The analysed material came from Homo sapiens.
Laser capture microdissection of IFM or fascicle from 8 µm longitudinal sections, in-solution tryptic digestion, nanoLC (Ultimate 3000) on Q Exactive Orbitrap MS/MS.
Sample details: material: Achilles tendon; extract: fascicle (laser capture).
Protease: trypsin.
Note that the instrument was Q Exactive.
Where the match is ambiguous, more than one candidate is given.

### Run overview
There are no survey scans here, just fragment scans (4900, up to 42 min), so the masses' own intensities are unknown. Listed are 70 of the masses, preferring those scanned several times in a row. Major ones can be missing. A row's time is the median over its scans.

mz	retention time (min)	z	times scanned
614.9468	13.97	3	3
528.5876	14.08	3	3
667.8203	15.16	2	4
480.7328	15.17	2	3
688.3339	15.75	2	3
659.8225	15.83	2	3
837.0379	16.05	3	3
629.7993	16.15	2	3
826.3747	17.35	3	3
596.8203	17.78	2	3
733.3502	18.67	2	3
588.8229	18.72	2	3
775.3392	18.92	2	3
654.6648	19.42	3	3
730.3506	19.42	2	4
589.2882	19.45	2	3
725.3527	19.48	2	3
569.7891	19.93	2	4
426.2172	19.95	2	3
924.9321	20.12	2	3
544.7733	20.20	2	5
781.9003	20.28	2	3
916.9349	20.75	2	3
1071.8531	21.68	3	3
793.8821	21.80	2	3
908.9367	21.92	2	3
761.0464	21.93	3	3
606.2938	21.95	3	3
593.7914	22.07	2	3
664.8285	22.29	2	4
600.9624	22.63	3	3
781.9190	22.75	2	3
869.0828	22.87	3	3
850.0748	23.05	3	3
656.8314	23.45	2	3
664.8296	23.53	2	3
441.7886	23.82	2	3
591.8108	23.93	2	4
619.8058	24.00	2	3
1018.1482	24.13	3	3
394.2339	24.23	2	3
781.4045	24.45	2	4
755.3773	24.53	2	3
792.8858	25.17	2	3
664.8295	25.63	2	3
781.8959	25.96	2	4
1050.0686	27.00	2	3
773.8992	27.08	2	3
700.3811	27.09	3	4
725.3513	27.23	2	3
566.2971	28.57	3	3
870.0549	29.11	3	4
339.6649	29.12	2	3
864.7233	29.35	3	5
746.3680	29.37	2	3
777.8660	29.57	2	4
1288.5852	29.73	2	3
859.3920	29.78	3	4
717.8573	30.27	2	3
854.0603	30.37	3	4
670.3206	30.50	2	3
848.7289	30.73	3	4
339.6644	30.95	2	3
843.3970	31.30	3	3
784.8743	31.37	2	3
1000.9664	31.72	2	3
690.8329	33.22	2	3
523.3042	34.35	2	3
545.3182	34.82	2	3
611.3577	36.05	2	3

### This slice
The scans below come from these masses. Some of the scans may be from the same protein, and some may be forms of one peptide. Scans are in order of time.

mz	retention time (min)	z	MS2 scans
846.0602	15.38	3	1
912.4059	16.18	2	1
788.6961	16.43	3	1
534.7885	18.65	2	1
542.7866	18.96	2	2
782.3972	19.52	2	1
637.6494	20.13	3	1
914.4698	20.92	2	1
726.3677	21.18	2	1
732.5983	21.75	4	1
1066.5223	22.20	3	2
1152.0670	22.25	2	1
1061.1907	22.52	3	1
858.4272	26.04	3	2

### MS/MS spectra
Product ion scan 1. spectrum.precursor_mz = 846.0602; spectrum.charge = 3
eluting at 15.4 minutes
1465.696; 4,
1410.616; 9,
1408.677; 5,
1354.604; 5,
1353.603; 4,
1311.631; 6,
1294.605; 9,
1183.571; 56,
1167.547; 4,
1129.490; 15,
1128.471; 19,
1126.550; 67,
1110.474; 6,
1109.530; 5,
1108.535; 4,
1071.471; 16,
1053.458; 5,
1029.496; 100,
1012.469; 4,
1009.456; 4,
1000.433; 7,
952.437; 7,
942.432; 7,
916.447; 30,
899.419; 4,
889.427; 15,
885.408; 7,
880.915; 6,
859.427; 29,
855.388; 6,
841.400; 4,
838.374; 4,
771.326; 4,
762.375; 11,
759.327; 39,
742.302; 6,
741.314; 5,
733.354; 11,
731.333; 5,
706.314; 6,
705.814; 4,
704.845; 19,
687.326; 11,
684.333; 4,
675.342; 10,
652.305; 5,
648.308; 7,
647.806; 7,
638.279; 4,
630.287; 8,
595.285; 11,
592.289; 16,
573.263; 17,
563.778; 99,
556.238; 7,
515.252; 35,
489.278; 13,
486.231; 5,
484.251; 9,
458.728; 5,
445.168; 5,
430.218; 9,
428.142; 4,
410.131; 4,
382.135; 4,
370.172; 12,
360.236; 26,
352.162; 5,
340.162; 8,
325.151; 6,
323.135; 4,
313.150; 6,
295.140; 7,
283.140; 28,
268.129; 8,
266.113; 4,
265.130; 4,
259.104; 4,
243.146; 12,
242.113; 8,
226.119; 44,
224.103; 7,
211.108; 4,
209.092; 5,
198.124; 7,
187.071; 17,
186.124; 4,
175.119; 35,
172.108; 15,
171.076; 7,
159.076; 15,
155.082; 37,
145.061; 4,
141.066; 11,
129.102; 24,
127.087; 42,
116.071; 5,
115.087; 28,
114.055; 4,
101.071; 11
Peak labels: 175.119 (y1 +R) | 360.236 (y3 +GK) | 489.278 (y4 +E) | 675.342 (y6 +GE) | 762.375 (y7 +S) | 859.427 (y8 +P) | 430.218 (y8++) | 916.447 (y9 +G) | 458.728 (y9++) | 1029.496 (y10 +P(ox)) | 515.252 (y10++) | 1126.550 (y11 +P) | 563.778 (y11++) | 1183.571 (y12 +G) | 592.289 (y12++) | 1311.631 (y13 +Q) | 1408.677 (y14 +P) | 704.845 (y14++) | 1465.696 (y15 +G) | 733.354 (y15++) | 889.427 (y19++) | 187.071 (b2 +GE) | 445.168 (b5 +SGN) | 573.263 (b6 +K) | 630.287 (b7 +G) | 759.327 (b8 +E) | 1000.433 (b11 +PGS) | 1071.471 (b12 +A) | 1353.603 (b15 +GPQ) | 1410.616 (b16 +G) | 705.814 (b16++) | 172.108 (y3-NH3++) | 899.419 (y9-NH3) | 1012.469 (y10-NH3) | 1108.535 (y11-H2O) | 1109.530 (y11-NH3) | 1294.605 (y13-NH3) | 647.806 (y13-NH3++) | 880.915 (y19-NH3++) | 428.142 (b5-NH3) | 556.238 (b6-NH3) | 741.314 (b8-H2O) | 742.302 (b8-NH3) | 838.374 (b9-H2O) | 1053.458 (b12-H2O) | 1110.474 (b13-H2O) | 159.076 (a2) | 731.333 (a8) | 127.087 (int. PG-CO) | 145.061 (int. SG) | 155.082 (int. PG) | 171.076 (int. P(ox)G) | 186.124 (int. KG) | 198.124 (int. PQ-CO) | 211.108 (int. PP(ox)) | 224.103 (int. PGS-H2O) | 226.119 (int. PQ) | 242.113 (int. PGS) | 243.146 (int. NK) | 259.104 (int. SGN) | 268.129 (int. GPP(ox)) | 283.140 (int. GPQ) | 313.150 (int. PGSA) | 325.151 (int. GPP(ox)G) | 340.162 (int. GPQG) | 370.172 (int. PGSAG) | 101.071 (Imm-Q) | 648.308 (y13-NH3++ M+1) | 706.314 (b16++ M+1) | 1354.604 (b15 M+1)
Peptide call: GESGNKGEPGSAGPQGPP(ox)GPSGEEGKR - very likely
Source protein: Collagen alpha-2(I) chain (COL1A2, P08123)

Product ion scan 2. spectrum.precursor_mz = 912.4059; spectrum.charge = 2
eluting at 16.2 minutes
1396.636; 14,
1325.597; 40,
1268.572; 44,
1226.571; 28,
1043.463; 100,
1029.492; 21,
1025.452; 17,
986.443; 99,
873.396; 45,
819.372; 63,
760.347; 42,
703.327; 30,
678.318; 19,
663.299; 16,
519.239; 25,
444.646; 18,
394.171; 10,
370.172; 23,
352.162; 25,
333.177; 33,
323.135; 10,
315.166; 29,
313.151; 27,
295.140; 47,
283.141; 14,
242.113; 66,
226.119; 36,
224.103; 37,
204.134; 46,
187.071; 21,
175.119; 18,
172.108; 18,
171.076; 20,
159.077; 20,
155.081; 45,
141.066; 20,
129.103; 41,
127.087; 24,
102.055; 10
Peak labels: 204.134 (y2 +GK) | 333.177 (y3 +E) | 519.239 (y5 +GE) | 703.327 (y7 +PS) | 760.347 (y8 +G) | 873.396 (y9 +P(ox)) | 986.443 (y10 +P(ox)) | 1043.463 (y11 +G) | 1268.572 (y13 +PQ) | 1325.597 (y14 +G) | 663.299 (y14++) | 1396.636 (y15 +A) | 819.372 (y18++ +PGS) | 187.071 (b2 +GE) | 129.103 (y1-H2O) | 315.166 (y3-H2O) | 1025.452 (y11-H2O) | 323.135 (b4-H2O) | 159.077 (a2) | 127.087 (int. PG-CO) | 155.081 (int. PG) | 171.076 (int. GP(ox)) | 224.103 (int. PGS-H2O) | 226.119 (int. PQ) | 242.113 (int. PGS) | 283.141 (int. GPQ) | 313.151 (int. PGSA) | 370.172 (int. PGSAG) | 102.055 (Imm-E)
Peptide call: GEPGSAGPQGP(ox)P(ox)GPSGEEGK - very likely
Source protein: Collagen alpha-2(I) chain (COL1A2, P08123)

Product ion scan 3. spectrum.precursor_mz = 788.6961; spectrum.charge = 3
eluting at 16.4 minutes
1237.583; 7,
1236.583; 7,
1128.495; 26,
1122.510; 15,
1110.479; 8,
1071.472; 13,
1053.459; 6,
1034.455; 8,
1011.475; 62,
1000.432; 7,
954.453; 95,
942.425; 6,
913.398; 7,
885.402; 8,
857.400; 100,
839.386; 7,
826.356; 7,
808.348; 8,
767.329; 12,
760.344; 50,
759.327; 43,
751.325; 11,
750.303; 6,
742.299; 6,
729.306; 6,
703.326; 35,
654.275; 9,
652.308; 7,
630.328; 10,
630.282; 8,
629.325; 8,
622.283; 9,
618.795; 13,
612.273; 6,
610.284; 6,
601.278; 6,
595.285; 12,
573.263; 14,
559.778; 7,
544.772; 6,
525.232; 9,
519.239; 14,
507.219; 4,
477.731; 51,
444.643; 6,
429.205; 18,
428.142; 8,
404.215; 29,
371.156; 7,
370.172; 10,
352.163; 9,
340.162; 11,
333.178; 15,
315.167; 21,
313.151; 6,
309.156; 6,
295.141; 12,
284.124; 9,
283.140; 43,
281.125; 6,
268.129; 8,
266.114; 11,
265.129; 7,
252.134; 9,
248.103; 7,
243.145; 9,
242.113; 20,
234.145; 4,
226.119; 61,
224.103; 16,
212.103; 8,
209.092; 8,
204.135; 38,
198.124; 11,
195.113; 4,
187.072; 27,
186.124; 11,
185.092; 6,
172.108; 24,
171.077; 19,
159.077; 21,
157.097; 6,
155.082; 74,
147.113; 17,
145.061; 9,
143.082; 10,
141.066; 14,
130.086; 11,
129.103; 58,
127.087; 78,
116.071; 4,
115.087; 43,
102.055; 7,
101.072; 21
Relative to scan 1, this peptide measures about 172.09 Da lighter. Recurring here: that scan's b2, b6, b7, b8, b11 and b12. Moved by the same mass, divided by the ion's charge: scan 1's y10 to 857.400 (y9 here), y10++ to 429.205 (y9++ here), y11 to 954.453 (y10 here), y11++ to 477.731 (y10++ here), y12 to 1011.475 (y11 here).
Peak labels: 147.113 (y1 +K) | 204.135 (y2 +G) | 333.178 (y3 +E) | 519.239 (y5 +GE) | 703.326 (y7 +PS) | 352.163 (y7++) | 760.344 (y8 +G) | 857.400 (y9 +P) | 429.205 (y9++) | 954.453 (y10 +P) | 477.731 (y10++) | 1011.475 (y11 +G) | 1236.583 (y13 +PQ) | 618.795 (y13++) | 187.072 (b2 +GE) | 573.263 (b6) | 630.282 (b7 +G) | 759.327 (b8 +E) | 913.398 (b10 +PG) | 1000.432 (b11 +S) | 1071.472 (b12 +A) | 1128.495 (b13 +G) | 129.103 (y1-H2O) | 130.086 (y1-NH3) | 186.124 (y2-H2O) | 315.167 (y3-H2O) | 839.386 (y9-H2O) | 1122.510 (y12-NH3) | 610.284 (y13-NH3++) | 428.142 (b5-NH3) | 612.273 (b7-H2O) | 742.299 (b8-NH3) | 1053.459 (b12-H2O) | 1110.479 (b13-H2O) | 159.077 (a2) | 885.402 (a10) | 127.087 (int. PG-CO) | 145.061 (int. SG) | 155.082 (int. PG) | 157.097 (int. PS-CO) | 185.092 (int. PS) | 195.113 (int. PP) | 198.124 (int. PQ-CO) | 224.103 (int. PGS-H2O) | 226.119 (int. PQ) | 242.113 (int. PGS) | 243.145 (int. NK) | 252.134 (int. GPP) | 266.114 (int. GEP-H2O) | 283.140 (int. GPQ) | 284.124 (int. GEP) | 309.156 (int. GPPG) | 313.151 (int. PGSA) | 340.162 (int. GPQG) | 370.172 (int. PGSAG) | 371.156 (int. EPGS) | 525.232 (int. PGPSGE) | 101.072 (Imm-Q) | 102.055 (Imm-E) | 1237.583 (y13 M+1)
Peptide call: GESGNKGEPGSAGPQGPPGPSGEEGK - near certain
Source protein: Collagen alpha-2(I) chain (COL1A2, P08123)

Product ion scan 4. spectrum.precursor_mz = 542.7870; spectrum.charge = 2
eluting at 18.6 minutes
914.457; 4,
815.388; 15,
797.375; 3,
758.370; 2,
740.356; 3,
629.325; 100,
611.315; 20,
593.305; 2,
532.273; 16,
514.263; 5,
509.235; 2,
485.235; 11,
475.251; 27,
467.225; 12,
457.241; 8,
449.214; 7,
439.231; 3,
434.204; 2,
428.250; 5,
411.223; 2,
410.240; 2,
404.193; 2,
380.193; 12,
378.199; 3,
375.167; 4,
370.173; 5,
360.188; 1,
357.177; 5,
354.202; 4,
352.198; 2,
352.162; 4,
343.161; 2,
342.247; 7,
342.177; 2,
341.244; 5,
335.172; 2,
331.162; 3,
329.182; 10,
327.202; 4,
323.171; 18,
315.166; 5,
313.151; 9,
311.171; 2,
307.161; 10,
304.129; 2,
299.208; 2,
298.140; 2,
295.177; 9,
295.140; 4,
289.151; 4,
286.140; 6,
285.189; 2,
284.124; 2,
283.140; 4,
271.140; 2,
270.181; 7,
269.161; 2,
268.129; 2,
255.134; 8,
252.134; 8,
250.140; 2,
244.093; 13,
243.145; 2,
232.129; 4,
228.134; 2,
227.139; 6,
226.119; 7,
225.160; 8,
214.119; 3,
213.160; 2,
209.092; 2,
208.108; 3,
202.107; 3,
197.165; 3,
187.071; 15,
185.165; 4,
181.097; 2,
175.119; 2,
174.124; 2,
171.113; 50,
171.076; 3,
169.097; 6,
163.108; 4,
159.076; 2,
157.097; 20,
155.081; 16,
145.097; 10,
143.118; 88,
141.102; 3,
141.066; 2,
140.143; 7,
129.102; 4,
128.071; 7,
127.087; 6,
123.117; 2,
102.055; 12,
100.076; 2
Peak labels: none
Peptide call: no peptide assigned

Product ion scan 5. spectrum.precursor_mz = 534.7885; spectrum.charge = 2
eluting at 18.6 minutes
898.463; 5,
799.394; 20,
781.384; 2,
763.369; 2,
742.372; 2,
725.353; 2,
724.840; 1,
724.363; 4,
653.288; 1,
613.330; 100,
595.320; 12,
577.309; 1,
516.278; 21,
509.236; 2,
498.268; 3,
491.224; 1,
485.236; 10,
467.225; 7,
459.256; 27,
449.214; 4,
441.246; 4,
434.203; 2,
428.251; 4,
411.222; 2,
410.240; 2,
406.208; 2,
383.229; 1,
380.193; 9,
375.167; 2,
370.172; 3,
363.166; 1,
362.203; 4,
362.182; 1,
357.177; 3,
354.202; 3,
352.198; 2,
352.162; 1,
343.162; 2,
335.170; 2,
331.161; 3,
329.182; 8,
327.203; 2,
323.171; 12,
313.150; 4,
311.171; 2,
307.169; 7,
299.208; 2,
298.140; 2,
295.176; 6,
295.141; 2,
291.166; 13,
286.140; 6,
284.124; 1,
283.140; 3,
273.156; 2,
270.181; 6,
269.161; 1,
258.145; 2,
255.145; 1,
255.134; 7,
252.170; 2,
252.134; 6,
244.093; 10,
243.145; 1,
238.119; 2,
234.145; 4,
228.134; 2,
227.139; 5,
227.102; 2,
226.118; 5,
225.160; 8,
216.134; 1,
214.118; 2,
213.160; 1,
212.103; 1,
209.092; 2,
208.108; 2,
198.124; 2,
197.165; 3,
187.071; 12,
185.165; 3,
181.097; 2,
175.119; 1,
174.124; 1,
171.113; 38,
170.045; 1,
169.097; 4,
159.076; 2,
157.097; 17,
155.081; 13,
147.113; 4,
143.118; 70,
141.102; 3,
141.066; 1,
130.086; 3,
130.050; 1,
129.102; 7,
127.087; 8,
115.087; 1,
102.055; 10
Peak labels: 147.113 (y1 +K) | 234.145 (y2 +S) | 291.166 (y3 +G) | 362.203 (y4 +A) | 459.256 (y5 +P) | 516.278 (y6 +G) | 613.330 (y7 +P) | 307.169 (y7++) | 742.372 (y8 +E) | 799.394 (y9 +G) | 898.463 (y10 +V) | 171.113 (b2 +GL) | 270.181 (b3 +V) | 327.203 (b4 +G) | 129.102 (y1-H2O) | 130.086 (y1-NH3) | 216.134 (y2-H2O) | 273.156 (y3-H2O) | 441.246 (y5-H2O) | 498.268 (y6-H2O) | 595.320 (y7-H2O) | 724.363 (y8-H2O) | 725.353 (y8-NH3) | 781.384 (y9-H2O) | 252.170 (b3-H2O) | 143.118 (a2) | 299.208 (a4) | 127.087 (int. PG-CO) | 141.102 (int. PA-CO) | 155.081 (int. PG) | 157.097 (int. VG) | 159.076 (int. GE-CO) | 169.097 (int. PA) | 185.165 (int. LV-CO) | 187.071 (int. GE) | 209.092 (int. EP-H2O) | 213.160 (int. LV) | 226.118 (int. GPA) | 227.102 (int. EP) | 252.134 (int. PGP) | 283.140 (int. GPAG) | 284.124 (int. GEP) | 286.140 (int. VGE) | 313.150 (int. PAGS) | 323.171 (int. PGPA) | 380.193 (int. PGPAG) | 467.225 (int. PGPAGS) | 102.055 (Imm-E)
Peptide call: GLVGEPGPAGSK - likely / GIVGEPGPAGSK - long shot
These differ only by I and L, which have the same mass.
Source protein: Collagen alpha-2(I) chain (COL1A2, P08123)

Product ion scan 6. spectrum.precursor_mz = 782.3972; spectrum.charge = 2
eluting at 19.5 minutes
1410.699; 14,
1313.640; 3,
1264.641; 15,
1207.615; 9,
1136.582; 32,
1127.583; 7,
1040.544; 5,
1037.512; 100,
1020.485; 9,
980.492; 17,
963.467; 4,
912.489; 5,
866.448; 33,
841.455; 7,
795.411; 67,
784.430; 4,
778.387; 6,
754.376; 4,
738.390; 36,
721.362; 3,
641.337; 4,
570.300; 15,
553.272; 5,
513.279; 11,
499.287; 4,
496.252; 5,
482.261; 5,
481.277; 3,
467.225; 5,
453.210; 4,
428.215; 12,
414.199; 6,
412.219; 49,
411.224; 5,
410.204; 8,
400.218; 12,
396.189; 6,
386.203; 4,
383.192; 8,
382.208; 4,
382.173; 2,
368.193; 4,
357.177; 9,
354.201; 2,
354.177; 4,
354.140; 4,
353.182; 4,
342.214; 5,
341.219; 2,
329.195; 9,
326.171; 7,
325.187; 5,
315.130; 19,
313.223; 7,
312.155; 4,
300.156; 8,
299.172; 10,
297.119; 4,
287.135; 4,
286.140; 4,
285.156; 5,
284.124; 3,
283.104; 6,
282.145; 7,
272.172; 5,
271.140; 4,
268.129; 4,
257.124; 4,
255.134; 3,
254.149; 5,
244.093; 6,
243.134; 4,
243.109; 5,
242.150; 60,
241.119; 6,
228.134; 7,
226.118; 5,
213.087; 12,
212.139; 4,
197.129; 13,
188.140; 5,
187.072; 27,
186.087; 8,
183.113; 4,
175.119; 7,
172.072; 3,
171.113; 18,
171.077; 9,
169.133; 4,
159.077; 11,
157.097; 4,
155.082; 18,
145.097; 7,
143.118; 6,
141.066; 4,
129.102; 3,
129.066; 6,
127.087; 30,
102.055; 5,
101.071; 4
Peak labels: 175.119 (y1 +R) | 272.172 (y2 +P) | 329.195 (y3 +G) | 513.279 (y5 +P(ox)A) | 570.300 (y6 +G) | 641.337 (y7 +A) | 738.390 (y8 +P) | 795.411 (y9 +G) | 866.448 (y10 +A) | 980.492 (y11 +N) | 1037.512 (y12 +G) | 1136.582 (y13 +V) | 1207.615 (y14 +A) | 1264.641 (y15 +G) | 187.072 (b2 +GE) | 300.156 (b3 +I) | 357.177 (b4 +G) | 428.215 (b5 +A) | 496.252 (y5-NH3) | 553.272 (y6-NH3) | 721.362 (y8-NH3) | 778.387 (y9-NH3) | 963.467 (y11-NH3) | 1020.485 (y12-NH3) | 282.145 (b3-H2O) | 410.204 (b5-H2O) | 159.077 (a2) | 400.218 (a5) | 101.071 (int. GA-CO) | 127.087 (int. GP-CO) | 129.066 (int. GA) | 129.102 (int. VG-CO) | 143.118 (int. IG-CO) | 155.082 (int. GP) | 157.097 (int. VG) | 171.077 (int. GP(ox)) | 171.113 (int. IG) | 172.072 (int. GN) | 186.087 (int. NA) | 226.118 (int. AGP) | 228.134 (int. GAV) | 242.150 (int. IGA) | 243.109 (int. GNA) | 243.134 (int. EI) | 271.140 (int. VGN) | 285.156 (int. GAVG) | 341.219 (int. IGAV) | 467.225 (int. PAGP(ox)AG) | 102.055 (Imm-E)
Peptide call: GEIGAVGNAGPAGP(ox)AGPR - likely
Source protein: Collagen alpha-2(I) chain (COL1A2, P08123), if the peptide is right

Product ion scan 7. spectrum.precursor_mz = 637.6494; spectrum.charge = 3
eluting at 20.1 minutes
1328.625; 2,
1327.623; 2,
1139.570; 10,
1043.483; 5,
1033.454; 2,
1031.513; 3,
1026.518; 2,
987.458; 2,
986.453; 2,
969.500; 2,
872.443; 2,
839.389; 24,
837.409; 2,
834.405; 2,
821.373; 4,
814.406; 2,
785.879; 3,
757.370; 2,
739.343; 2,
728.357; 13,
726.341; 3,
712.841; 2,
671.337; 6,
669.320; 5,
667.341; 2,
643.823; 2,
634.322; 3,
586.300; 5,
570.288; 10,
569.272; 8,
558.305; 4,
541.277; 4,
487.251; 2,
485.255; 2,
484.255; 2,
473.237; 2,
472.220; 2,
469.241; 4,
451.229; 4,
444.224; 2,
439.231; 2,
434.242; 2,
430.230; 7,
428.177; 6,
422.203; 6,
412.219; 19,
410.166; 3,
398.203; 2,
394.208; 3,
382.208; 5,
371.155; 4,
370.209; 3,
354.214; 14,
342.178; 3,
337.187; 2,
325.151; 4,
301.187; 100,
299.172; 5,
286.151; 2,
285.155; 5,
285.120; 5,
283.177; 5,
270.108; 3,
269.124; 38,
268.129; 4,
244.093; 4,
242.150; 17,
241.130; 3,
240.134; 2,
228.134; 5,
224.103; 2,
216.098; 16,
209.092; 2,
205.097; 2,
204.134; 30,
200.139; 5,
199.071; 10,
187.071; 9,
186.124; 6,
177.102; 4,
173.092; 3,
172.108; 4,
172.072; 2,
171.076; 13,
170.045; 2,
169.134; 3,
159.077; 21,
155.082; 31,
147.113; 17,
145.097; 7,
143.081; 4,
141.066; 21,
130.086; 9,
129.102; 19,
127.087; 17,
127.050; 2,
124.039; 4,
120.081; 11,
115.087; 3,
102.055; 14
Peak labels: 147.113 (y1 +K) | 204.134 (y2 +G) | 301.187 (y3 +P) | 473.237 (y5 +GD) | 671.337 (y7 +PT) | 728.357 (y8 +G) | 969.500 (y10 +P(ox)K) | 485.255 (y10++) | 1026.518 (y11 +G) | 1139.570 (y12 +P(ox)) | 570.288 (y12++) | 643.823 (y13++ +F) | 814.406 (y17++) | 187.071 (b2 +GE) | 129.102 (y1-H2O) | 130.086 (y1-NH3) | 186.124 (y2-H2O) | 283.177 (y3-H2O) | 398.203 (y4-H2O) | 159.077 (a2) | 269.124 (int. PGN) | 270.108 (int. GDP) | 285.155 (int. GNI) | 299.172 (int. GP(ox)K) | 342.178 (int. GNIG) | 371.155 (int. PTGD) | 382.208 (int. PGNI) | 412.219 (int. P(ox)GP(ox)K) | 439.231 (int. PGNIG) | 469.241 (int. P(ox)GP(ox)KG) | 586.300 (int. PGNIGF) | 102.055 (Imm-E) | 120.081 (Imm-F)
Peptide call: GEPGNIGFP(ox)GP(ox)KGPTGDPGK - likely
Source protein: Collagen alpha-2(I) chain (COL1A2, P08123), if the peptide is right

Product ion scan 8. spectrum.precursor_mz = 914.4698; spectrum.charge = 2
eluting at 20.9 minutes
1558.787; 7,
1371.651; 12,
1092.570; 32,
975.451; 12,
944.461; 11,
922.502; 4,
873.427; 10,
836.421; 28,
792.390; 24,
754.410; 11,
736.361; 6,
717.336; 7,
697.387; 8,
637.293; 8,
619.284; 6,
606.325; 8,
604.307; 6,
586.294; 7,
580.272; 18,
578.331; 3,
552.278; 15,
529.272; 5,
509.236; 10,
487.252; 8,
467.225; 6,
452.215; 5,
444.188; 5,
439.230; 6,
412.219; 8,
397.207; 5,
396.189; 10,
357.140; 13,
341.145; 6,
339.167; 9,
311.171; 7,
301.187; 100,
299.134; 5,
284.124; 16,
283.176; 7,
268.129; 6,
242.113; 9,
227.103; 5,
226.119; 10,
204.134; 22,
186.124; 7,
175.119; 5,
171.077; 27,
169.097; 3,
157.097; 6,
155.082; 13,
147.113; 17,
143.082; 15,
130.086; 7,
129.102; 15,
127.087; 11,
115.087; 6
Peak labels: 147.113 (y1 +K) | 204.134 (y2 +G) | 301.187 (y3 +P) | 487.252 (y5 +GE) | 697.387 (y7 +PL) | 754.410 (y8 +G) | 922.502 (y10 +PA) | 1092.570 (y12 +P(ox)G) | 1558.787 (y18) | 836.421 (y19++ +P(ox)) | 157.097 (b2 +VG) | 736.361 (b9) | 130.086 (y1-NH3) | 186.124 (y2-H2O) | 283.176 (y3-H2O) | 412.219 (y4-H2O) | 129.102 (a2) | 127.087 (int. GP-CO) | 143.082 (int. GP(ox)-CO) | 155.082 (int. GP) | 169.097 (int. PA) | 171.077 (int. GP(ox)) | 226.119 (int. GPA) | 227.103 (int. P(ox)P(ox)) | 242.113 (int. GAP(ox)) | 268.129 (int. P(ox)GP) | 284.124 (int. GP(ox)P(ox)) | 299.134 (int. GAP(ox)G) | 339.167 (int. P(ox)GPA) | 341.145 (int. GP(ox)P(ox)G) | 396.189 (int. P(ox)GPAG) | 397.207 (int. PLGE) | 452.215 (int. P(ox)P(ox)GPA) | 467.225 (int. P(ox)GPAGA) | 509.236 (int. P(ox)P(ox)GPAG)
Peptide call: VGP(ox)P(ox)GPAGAP(ox)GPAGPLGEPGK - toss-up / VGPP(ox)GP(ox)AGAP(ox)GPAGPLGEPGK - long shot
Too few site-determining ions to place the modification firmly.
Source protein: Collagen alpha-2(V) chain (COL5A2, P05997), if the peptide is right

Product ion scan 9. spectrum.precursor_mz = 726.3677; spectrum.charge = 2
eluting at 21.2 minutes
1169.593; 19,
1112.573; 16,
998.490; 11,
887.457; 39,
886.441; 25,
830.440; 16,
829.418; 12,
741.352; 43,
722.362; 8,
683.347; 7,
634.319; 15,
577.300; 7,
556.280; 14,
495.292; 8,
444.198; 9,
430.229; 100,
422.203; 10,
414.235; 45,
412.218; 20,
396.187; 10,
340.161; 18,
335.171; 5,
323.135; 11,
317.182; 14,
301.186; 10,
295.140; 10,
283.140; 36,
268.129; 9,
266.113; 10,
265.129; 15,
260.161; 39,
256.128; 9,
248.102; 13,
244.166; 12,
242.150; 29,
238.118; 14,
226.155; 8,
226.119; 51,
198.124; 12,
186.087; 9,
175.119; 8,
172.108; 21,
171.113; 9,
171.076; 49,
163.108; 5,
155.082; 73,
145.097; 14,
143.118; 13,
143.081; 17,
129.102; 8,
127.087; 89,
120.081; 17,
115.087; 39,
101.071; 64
Peak labels: 260.161 (y2 +P(ox)K) | 317.182 (y3 +G) | 430.229 (y4 +P(ox)) | 577.300 (y5 +F) | 634.319 (y6 +G) | 830.440 (y8 +PV) | 887.457 (y9 +G) | 1112.573 (y11 +PQ) | 1169.593 (y12 +G) | 155.082 (b2 +GP) | 283.140 (b3 +Q) | 340.161 (b4 +G) | 129.102 (y1-H2O) | 242.150 (y2-H2O) | 412.218 (y4-H2O) | 998.490 (y10-NH3) | 265.129 (b3-H2O) | 266.113 (b3-NH3) | 323.135 (b4-NH3) | 127.087 (a2) | 143.081 (int. P(ox)G-CO) | 171.076 (int. P(ox)G) | 186.087 (int. QG) | 198.124 (int. PQ-CO) | 226.119 (int. PQ) | 101.071 (Imm-Q) | 120.081 (Imm-F)
Peptide call: GPQGPQGPVGFP(ox)GP(ox)K - likely
Source protein: Collagen alpha-1(XI) chain (COL11A1, P12107), if the peptide is right

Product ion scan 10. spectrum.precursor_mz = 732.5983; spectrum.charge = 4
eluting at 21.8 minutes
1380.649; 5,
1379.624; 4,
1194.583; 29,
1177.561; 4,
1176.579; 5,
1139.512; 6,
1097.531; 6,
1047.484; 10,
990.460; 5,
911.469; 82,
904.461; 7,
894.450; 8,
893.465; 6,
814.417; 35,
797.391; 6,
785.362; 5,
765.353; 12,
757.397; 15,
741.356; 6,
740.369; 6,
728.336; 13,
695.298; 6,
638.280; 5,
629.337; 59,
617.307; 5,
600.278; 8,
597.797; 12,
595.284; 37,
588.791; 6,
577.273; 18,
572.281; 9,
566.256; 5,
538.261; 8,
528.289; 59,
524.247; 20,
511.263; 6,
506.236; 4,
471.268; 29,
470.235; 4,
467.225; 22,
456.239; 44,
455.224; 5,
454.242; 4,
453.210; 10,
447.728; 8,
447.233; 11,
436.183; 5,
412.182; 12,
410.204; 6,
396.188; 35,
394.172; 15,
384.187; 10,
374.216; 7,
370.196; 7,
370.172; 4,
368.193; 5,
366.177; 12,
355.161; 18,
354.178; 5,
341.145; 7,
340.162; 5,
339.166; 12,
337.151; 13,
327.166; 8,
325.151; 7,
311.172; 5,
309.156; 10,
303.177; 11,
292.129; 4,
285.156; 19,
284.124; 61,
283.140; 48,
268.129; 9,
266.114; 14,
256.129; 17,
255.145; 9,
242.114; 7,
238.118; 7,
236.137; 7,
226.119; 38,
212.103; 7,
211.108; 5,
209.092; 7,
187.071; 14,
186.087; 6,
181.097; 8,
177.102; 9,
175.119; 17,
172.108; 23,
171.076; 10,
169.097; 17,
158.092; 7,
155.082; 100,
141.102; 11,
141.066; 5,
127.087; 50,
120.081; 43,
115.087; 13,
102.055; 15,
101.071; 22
Peak labels: none
Peptide call: unknown

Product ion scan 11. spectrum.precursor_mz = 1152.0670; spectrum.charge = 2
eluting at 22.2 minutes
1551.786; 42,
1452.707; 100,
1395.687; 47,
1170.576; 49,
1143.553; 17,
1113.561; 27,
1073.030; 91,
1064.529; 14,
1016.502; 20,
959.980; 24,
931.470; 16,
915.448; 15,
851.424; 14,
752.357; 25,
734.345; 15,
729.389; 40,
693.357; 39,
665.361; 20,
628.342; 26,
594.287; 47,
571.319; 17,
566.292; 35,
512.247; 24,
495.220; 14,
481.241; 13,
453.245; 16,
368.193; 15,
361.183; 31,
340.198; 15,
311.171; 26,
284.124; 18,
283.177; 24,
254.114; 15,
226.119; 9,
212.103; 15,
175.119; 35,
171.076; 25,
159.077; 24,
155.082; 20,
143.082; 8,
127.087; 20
Peak labels: 175.119 (y1 +R) | 361.183 (y3 +GE) | 571.319 (y5 +PI) | 628.342 (y6 +G) | 729.389 (y7 +T) | 915.448 (y9 +GE) | 1016.502 (y10 +T) | 1113.561 (y11 +P) | 1170.576 (y12 +G) | 1395.687 (y14 +PQ) | 1452.707 (y15 +G) | 1551.786 (y16 +V) | 931.470 (y20++) | 959.980 (y21++ +G) | 1073.030 (y23++ +P(ox)P(ox)) | 159.077 (b2 +TG) | 752.357 (b9) | 851.424 (b10 +V) | 254.114 (b3-H2O) | 734.345 (b9-H2O) | 1143.553 (precursor-NH3++) | 127.087 (int. GP-CO) | 143.082 (int. GP(ox)-CO) | 155.082 (int. GP) | 171.076 (int. GP(ox)) | 212.103 (int. GPG) | 226.119 (int. PQ) | 284.124 (int. GP(ox)P(ox)) | 311.171 (int. PGGV) | 481.241 (int. PQGPT) | 495.220 (int. P(ox)P(ox)GPGG)
Peptide call: TGP(ox)P(ox)GPGGVVGPQGPTGETGPIGER - toss-up / TGPP(ox)GP(ox)GGVVGPQGPTGETGPIGER - long shot
Too few site-determining ions to place the modification firmly.
Source protein: Collagen alpha-1(XI) chain (COL11A1, P12107), if the peptide is right

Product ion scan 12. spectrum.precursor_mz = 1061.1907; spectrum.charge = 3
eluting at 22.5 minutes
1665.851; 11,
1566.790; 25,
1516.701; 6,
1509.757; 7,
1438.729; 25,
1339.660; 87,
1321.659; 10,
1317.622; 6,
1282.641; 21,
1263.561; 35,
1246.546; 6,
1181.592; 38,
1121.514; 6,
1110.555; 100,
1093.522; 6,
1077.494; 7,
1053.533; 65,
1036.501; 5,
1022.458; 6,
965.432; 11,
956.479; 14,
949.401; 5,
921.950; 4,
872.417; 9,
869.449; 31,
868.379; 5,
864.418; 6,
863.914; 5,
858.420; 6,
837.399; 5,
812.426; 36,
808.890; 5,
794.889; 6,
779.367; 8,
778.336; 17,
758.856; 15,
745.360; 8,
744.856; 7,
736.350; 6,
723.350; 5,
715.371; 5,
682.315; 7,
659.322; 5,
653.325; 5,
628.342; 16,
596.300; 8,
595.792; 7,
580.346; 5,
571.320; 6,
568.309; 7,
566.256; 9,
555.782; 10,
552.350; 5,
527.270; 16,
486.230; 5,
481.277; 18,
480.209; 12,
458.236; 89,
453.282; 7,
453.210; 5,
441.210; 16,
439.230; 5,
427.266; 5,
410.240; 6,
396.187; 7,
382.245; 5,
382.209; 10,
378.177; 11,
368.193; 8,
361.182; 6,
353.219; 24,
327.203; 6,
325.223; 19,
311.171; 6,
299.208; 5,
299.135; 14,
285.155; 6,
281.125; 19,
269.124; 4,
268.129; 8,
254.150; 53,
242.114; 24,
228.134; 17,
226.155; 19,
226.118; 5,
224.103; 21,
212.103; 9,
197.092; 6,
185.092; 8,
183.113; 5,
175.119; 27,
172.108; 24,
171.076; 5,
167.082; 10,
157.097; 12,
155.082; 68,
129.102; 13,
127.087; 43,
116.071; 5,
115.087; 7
Peak labels: 175.119 (y1 +R) | 361.182 (y3 +GE) | 458.236 (y4 +P) | 571.320 (y5 +L) | 628.342 (y6 +G) | 715.371 (y7 +S) | 812.426 (y8 +P) | 869.449 (y9 +G) | 956.479 (y10 +S) | 1053.533 (y11 +P) | 527.270 (y11++) | 1110.555 (y12 +G) | 555.782 (y12++) | 1181.592 (y13 +A) | 1282.641 (y14 +T) | 1339.660 (y15 +G) | 1438.729 (y16 +V) | 1509.757 (y17 +A) | 1566.790 (y18 +G) | 1665.851 (y19 +V) | 155.082 (b2 +GP) | 242.114 (b3 +S) | 299.135 (b4 +G) | 396.187 (b5 +P) | 566.256 (b7 +P(ox)G) | 778.336 (b9 +PD) | 949.401 (b11 +GN) | 1077.494 (b12 +K) | 1263.561 (b14 +GE) | 1516.701 (b17 +PGV) | 758.856 (b17++) | 872.417 (b20++ +VGA) | 921.950 (b21++ +V) | 1036.501 (b24++ +GTA) | 441.210 (y4-NH3) | 1093.522 (y12-NH3) | 1321.659 (y15-H2O) | 224.103 (b3-H2O) | 281.125 (b4-H2O) | 378.177 (b5-H2O) | 127.087 (a2) | 368.193 (a5) | 129.102 (int. GV-CO) | 157.097 (int. GV) | 167.082 (int. PS-H2O) | 171.076 (int. P(ox)G) | 185.092 (int. PS) | 226.118 (int. AGP) | 228.134 (int. VGA) | 254.150 (int. PGV) | 268.129 (int. GPP(ox)) | 285.155 (int. GAVG) | 327.203 (int. VVGA) | 353.219 (int. PGVV) | 410.240 (int. PGVVG) | 480.209 (int. PP(ox)GPD) | 481.277 (int. PGVVGA)
Peptide call: GPSGPP(ox)GPDGNKGEPGVVGAVGTAGPSGPSGLPGER - likely
Source protein: Collagen alpha-2(I) chain (COL1A2, P08123), if the peptide is right

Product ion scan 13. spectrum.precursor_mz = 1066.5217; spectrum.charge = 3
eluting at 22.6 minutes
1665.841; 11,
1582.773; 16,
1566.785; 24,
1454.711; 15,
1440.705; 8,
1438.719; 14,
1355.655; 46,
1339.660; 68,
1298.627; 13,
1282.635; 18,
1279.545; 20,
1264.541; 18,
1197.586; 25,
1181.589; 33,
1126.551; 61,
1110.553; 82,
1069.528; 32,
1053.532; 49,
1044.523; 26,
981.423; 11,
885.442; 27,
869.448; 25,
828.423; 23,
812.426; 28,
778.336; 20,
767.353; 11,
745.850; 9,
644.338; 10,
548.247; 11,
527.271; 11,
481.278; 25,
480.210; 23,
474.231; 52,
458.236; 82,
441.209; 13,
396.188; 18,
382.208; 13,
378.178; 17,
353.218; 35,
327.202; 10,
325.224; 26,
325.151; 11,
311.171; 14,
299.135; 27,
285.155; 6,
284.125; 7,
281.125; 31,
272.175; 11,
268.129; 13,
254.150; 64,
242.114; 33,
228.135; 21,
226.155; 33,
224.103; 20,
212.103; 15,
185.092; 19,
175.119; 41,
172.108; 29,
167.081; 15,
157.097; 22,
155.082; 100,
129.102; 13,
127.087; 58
Peak labels: 175.119 (y1 +R) | 458.236 (y4 +PGE) | 812.426 (y8) | 869.448 (y9 +G) | 1053.532 (y11 +PS) | 527.271 (y11++) | 1110.553 (y12 +G) | 1181.589 (y13 +A) | 1282.635 (y14 +T) | 1339.660 (y15 +G) | 1438.719 (y16 +V) | 1566.785 (y18 +GA) | 1665.841 (y19 +V) | 155.082 (b2 +GP) | 242.114 (b3 +S) | 299.135 (b4 +G) | 396.188 (b5 +P) | 778.336 (b9) | 441.209 (y4-NH3) | 224.103 (b3-H2O) | 281.125 (b4-H2O) | 378.178 (b5-H2O) | 548.247 (b7-H2O) | 127.087 (a2) | 129.102 (int. GV-CO) | 157.097 (int. GV) | 167.081 (int. PS-H2O) | 185.092 (int. PS) | 228.135 (int. VGA) | 268.129 (int. GPP(ox)) | 284.125 (int. PGE) | 285.155 (int. GAVG) | 325.151 (int. GPP(ox)G) | 327.202 (int. VVGA) | 480.210 (int. PP(ox)GPD)
Peptide call: GPSGPP(ox)GPDGNKGEP(ox)GVVGAVGTAGPSGPSGLPGER - long shot / GPSGPP(ox)GP(ox)DGNKGEPGVVGAVGTAGPSGPSGLPGER - long shot
Too few site-determining ions to place the modification firmly.
Source protein: Collagen alpha-2(I) chain (COL1A2, P08123), if the peptide is right

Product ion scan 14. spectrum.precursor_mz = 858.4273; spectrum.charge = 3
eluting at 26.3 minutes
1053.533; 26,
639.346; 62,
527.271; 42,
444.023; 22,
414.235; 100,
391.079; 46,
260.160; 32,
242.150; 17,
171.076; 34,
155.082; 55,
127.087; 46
Peak labels: 260.160 (y2 +P(ox)K) | 414.235 (y4 +PG) | 639.346 (y7 +PGA) | 1053.533 (y11) | 527.271 (y11++) | 242.150 (y2-H2O) | 127.087 (int. GP-CO) | 155.082 (int. GP) | 171.076 (int. P(ox)G)
Peptide call: GSDGSVGPVGPAGPIGSAGPP(ox)GFPGAPGP(ox)K - long shot / GSDGSVGPVGPAGPIGSAGPP(ox)GFPGAP(ox)GPK - long shot
Too few site-determining ions to place the modification firmly.
Source protein: Collagen alpha-2(I) chain (COL1A2, P08123), if the peptide is right

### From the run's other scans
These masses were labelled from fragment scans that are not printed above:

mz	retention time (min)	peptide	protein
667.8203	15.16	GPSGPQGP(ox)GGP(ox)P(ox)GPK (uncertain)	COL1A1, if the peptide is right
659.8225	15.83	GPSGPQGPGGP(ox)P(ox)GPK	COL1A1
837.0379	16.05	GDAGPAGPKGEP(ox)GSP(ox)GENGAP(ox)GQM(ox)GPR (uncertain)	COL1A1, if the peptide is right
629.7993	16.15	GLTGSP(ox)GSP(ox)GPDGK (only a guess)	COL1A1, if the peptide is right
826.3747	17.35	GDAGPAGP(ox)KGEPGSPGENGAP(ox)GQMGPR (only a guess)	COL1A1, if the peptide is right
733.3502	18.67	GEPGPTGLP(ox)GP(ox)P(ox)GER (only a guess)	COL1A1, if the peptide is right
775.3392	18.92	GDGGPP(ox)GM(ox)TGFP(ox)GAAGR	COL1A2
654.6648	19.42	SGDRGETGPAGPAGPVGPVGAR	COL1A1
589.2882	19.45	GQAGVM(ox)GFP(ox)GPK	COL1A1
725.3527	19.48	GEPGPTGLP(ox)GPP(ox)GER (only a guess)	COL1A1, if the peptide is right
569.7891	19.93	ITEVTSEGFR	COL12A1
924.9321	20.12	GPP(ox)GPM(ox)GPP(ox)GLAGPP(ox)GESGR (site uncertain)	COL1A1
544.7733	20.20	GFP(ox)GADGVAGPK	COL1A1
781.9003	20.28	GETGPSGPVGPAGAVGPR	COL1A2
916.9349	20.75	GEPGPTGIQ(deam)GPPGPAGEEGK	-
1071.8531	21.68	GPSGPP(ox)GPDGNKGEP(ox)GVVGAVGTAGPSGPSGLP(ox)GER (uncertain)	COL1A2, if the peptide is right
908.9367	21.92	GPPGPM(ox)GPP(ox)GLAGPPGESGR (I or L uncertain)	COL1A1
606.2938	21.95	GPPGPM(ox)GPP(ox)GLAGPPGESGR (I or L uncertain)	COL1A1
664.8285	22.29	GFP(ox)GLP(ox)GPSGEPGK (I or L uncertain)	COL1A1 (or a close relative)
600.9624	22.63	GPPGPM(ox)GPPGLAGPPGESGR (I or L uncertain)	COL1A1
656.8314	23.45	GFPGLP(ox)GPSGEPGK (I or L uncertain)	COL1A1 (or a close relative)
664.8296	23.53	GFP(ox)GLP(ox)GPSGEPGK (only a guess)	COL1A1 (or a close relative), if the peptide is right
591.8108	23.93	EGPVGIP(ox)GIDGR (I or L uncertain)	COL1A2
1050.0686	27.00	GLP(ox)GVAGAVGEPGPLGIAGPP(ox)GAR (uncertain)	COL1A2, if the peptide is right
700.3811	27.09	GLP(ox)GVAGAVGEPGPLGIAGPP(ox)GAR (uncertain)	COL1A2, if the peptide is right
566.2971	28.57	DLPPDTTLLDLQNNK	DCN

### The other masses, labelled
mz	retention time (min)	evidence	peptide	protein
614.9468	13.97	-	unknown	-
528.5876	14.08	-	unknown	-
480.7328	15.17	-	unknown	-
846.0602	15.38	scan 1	GESGNKGEPGSAGPQGPP(ox)GPSGEEGKR	COL1A2
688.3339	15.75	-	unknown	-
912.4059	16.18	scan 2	GEPGSAGPQGP(ox)P(ox)GPSGEEGK	COL1A2
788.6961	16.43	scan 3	GESGNKGEPGSAGPQGPPGPSGEEGK	COL1A2
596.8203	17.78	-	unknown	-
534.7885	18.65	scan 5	GLVGEPGPAGSK (I or L uncertain)	COL1A2
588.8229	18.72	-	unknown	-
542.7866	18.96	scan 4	unknown	-
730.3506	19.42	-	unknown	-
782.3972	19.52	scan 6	GEIGAVGNAGPAGP(ox)AGPR (uncertain)	COL1A2, if the peptide is right
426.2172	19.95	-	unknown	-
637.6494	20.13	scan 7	GEPGNIGFP(ox)GP(ox)KGPTGDPGK (uncertain)	COL1A2, if the peptide is right
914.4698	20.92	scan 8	VGP(ox)P(ox)GPAGAP(ox)GPAGPLGEPGK (uncertain)	COL5A2, if the peptide is right
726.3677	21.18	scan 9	GPQGPQGPVGFP(ox)GP(ox)K (uncertain)	COL11A1, if the peptide is right
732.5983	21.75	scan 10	unknown	-
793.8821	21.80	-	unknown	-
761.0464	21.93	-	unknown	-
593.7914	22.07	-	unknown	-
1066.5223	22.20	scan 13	GPSGPP(ox)GPDGNKGEP(ox)GVVGAVGTAGPSGPSGLPGER (only a guess)	COL1A2, if the peptide is right
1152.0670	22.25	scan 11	TGP(ox)P(ox)GPGGVVGPQGPTGETGPIGER (uncertain)	COL11A1, if the peptide is right
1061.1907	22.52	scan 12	GPSGPP(ox)GPDGNKGEPGVVGAVGTAGPSGPSGLPGER (uncertain)	COL1A2, if the peptide is right
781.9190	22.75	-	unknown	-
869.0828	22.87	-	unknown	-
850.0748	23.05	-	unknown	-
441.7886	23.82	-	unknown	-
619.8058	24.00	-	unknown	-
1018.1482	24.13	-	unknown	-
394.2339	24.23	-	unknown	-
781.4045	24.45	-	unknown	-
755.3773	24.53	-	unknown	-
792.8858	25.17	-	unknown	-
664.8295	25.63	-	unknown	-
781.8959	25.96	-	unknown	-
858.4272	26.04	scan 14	GSDGSVGPVGPAGPIGSAGPP(ox)GFPGAPGP(ox)K (only a guess)	COL1A2, if the peptide is right
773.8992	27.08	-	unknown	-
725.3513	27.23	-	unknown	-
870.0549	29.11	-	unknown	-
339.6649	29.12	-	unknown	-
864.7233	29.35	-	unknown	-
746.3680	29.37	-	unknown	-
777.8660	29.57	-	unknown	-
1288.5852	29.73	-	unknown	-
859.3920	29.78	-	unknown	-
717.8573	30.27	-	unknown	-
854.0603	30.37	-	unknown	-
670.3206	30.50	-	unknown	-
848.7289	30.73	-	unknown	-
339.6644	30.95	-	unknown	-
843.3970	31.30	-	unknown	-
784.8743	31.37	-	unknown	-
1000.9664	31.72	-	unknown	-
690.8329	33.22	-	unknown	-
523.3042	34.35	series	likely an ethoxylated polymer, one of a series with steps of C2H4O	-
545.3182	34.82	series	likely an ethoxylated polymer, one of a series with steps of C2H4O	-
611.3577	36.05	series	likely an ethoxylated polymer, one of a series with steps of C2H4O	-

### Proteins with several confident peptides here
- Scans 1, 2, 3 and 5: 4 peptides of Collagen alpha-2(I) chain (COL1A2, P08123). These scans cover residues 343-381 of its 1366 residues. Scans 6, 7, 12, 13 and 14 may belong here too.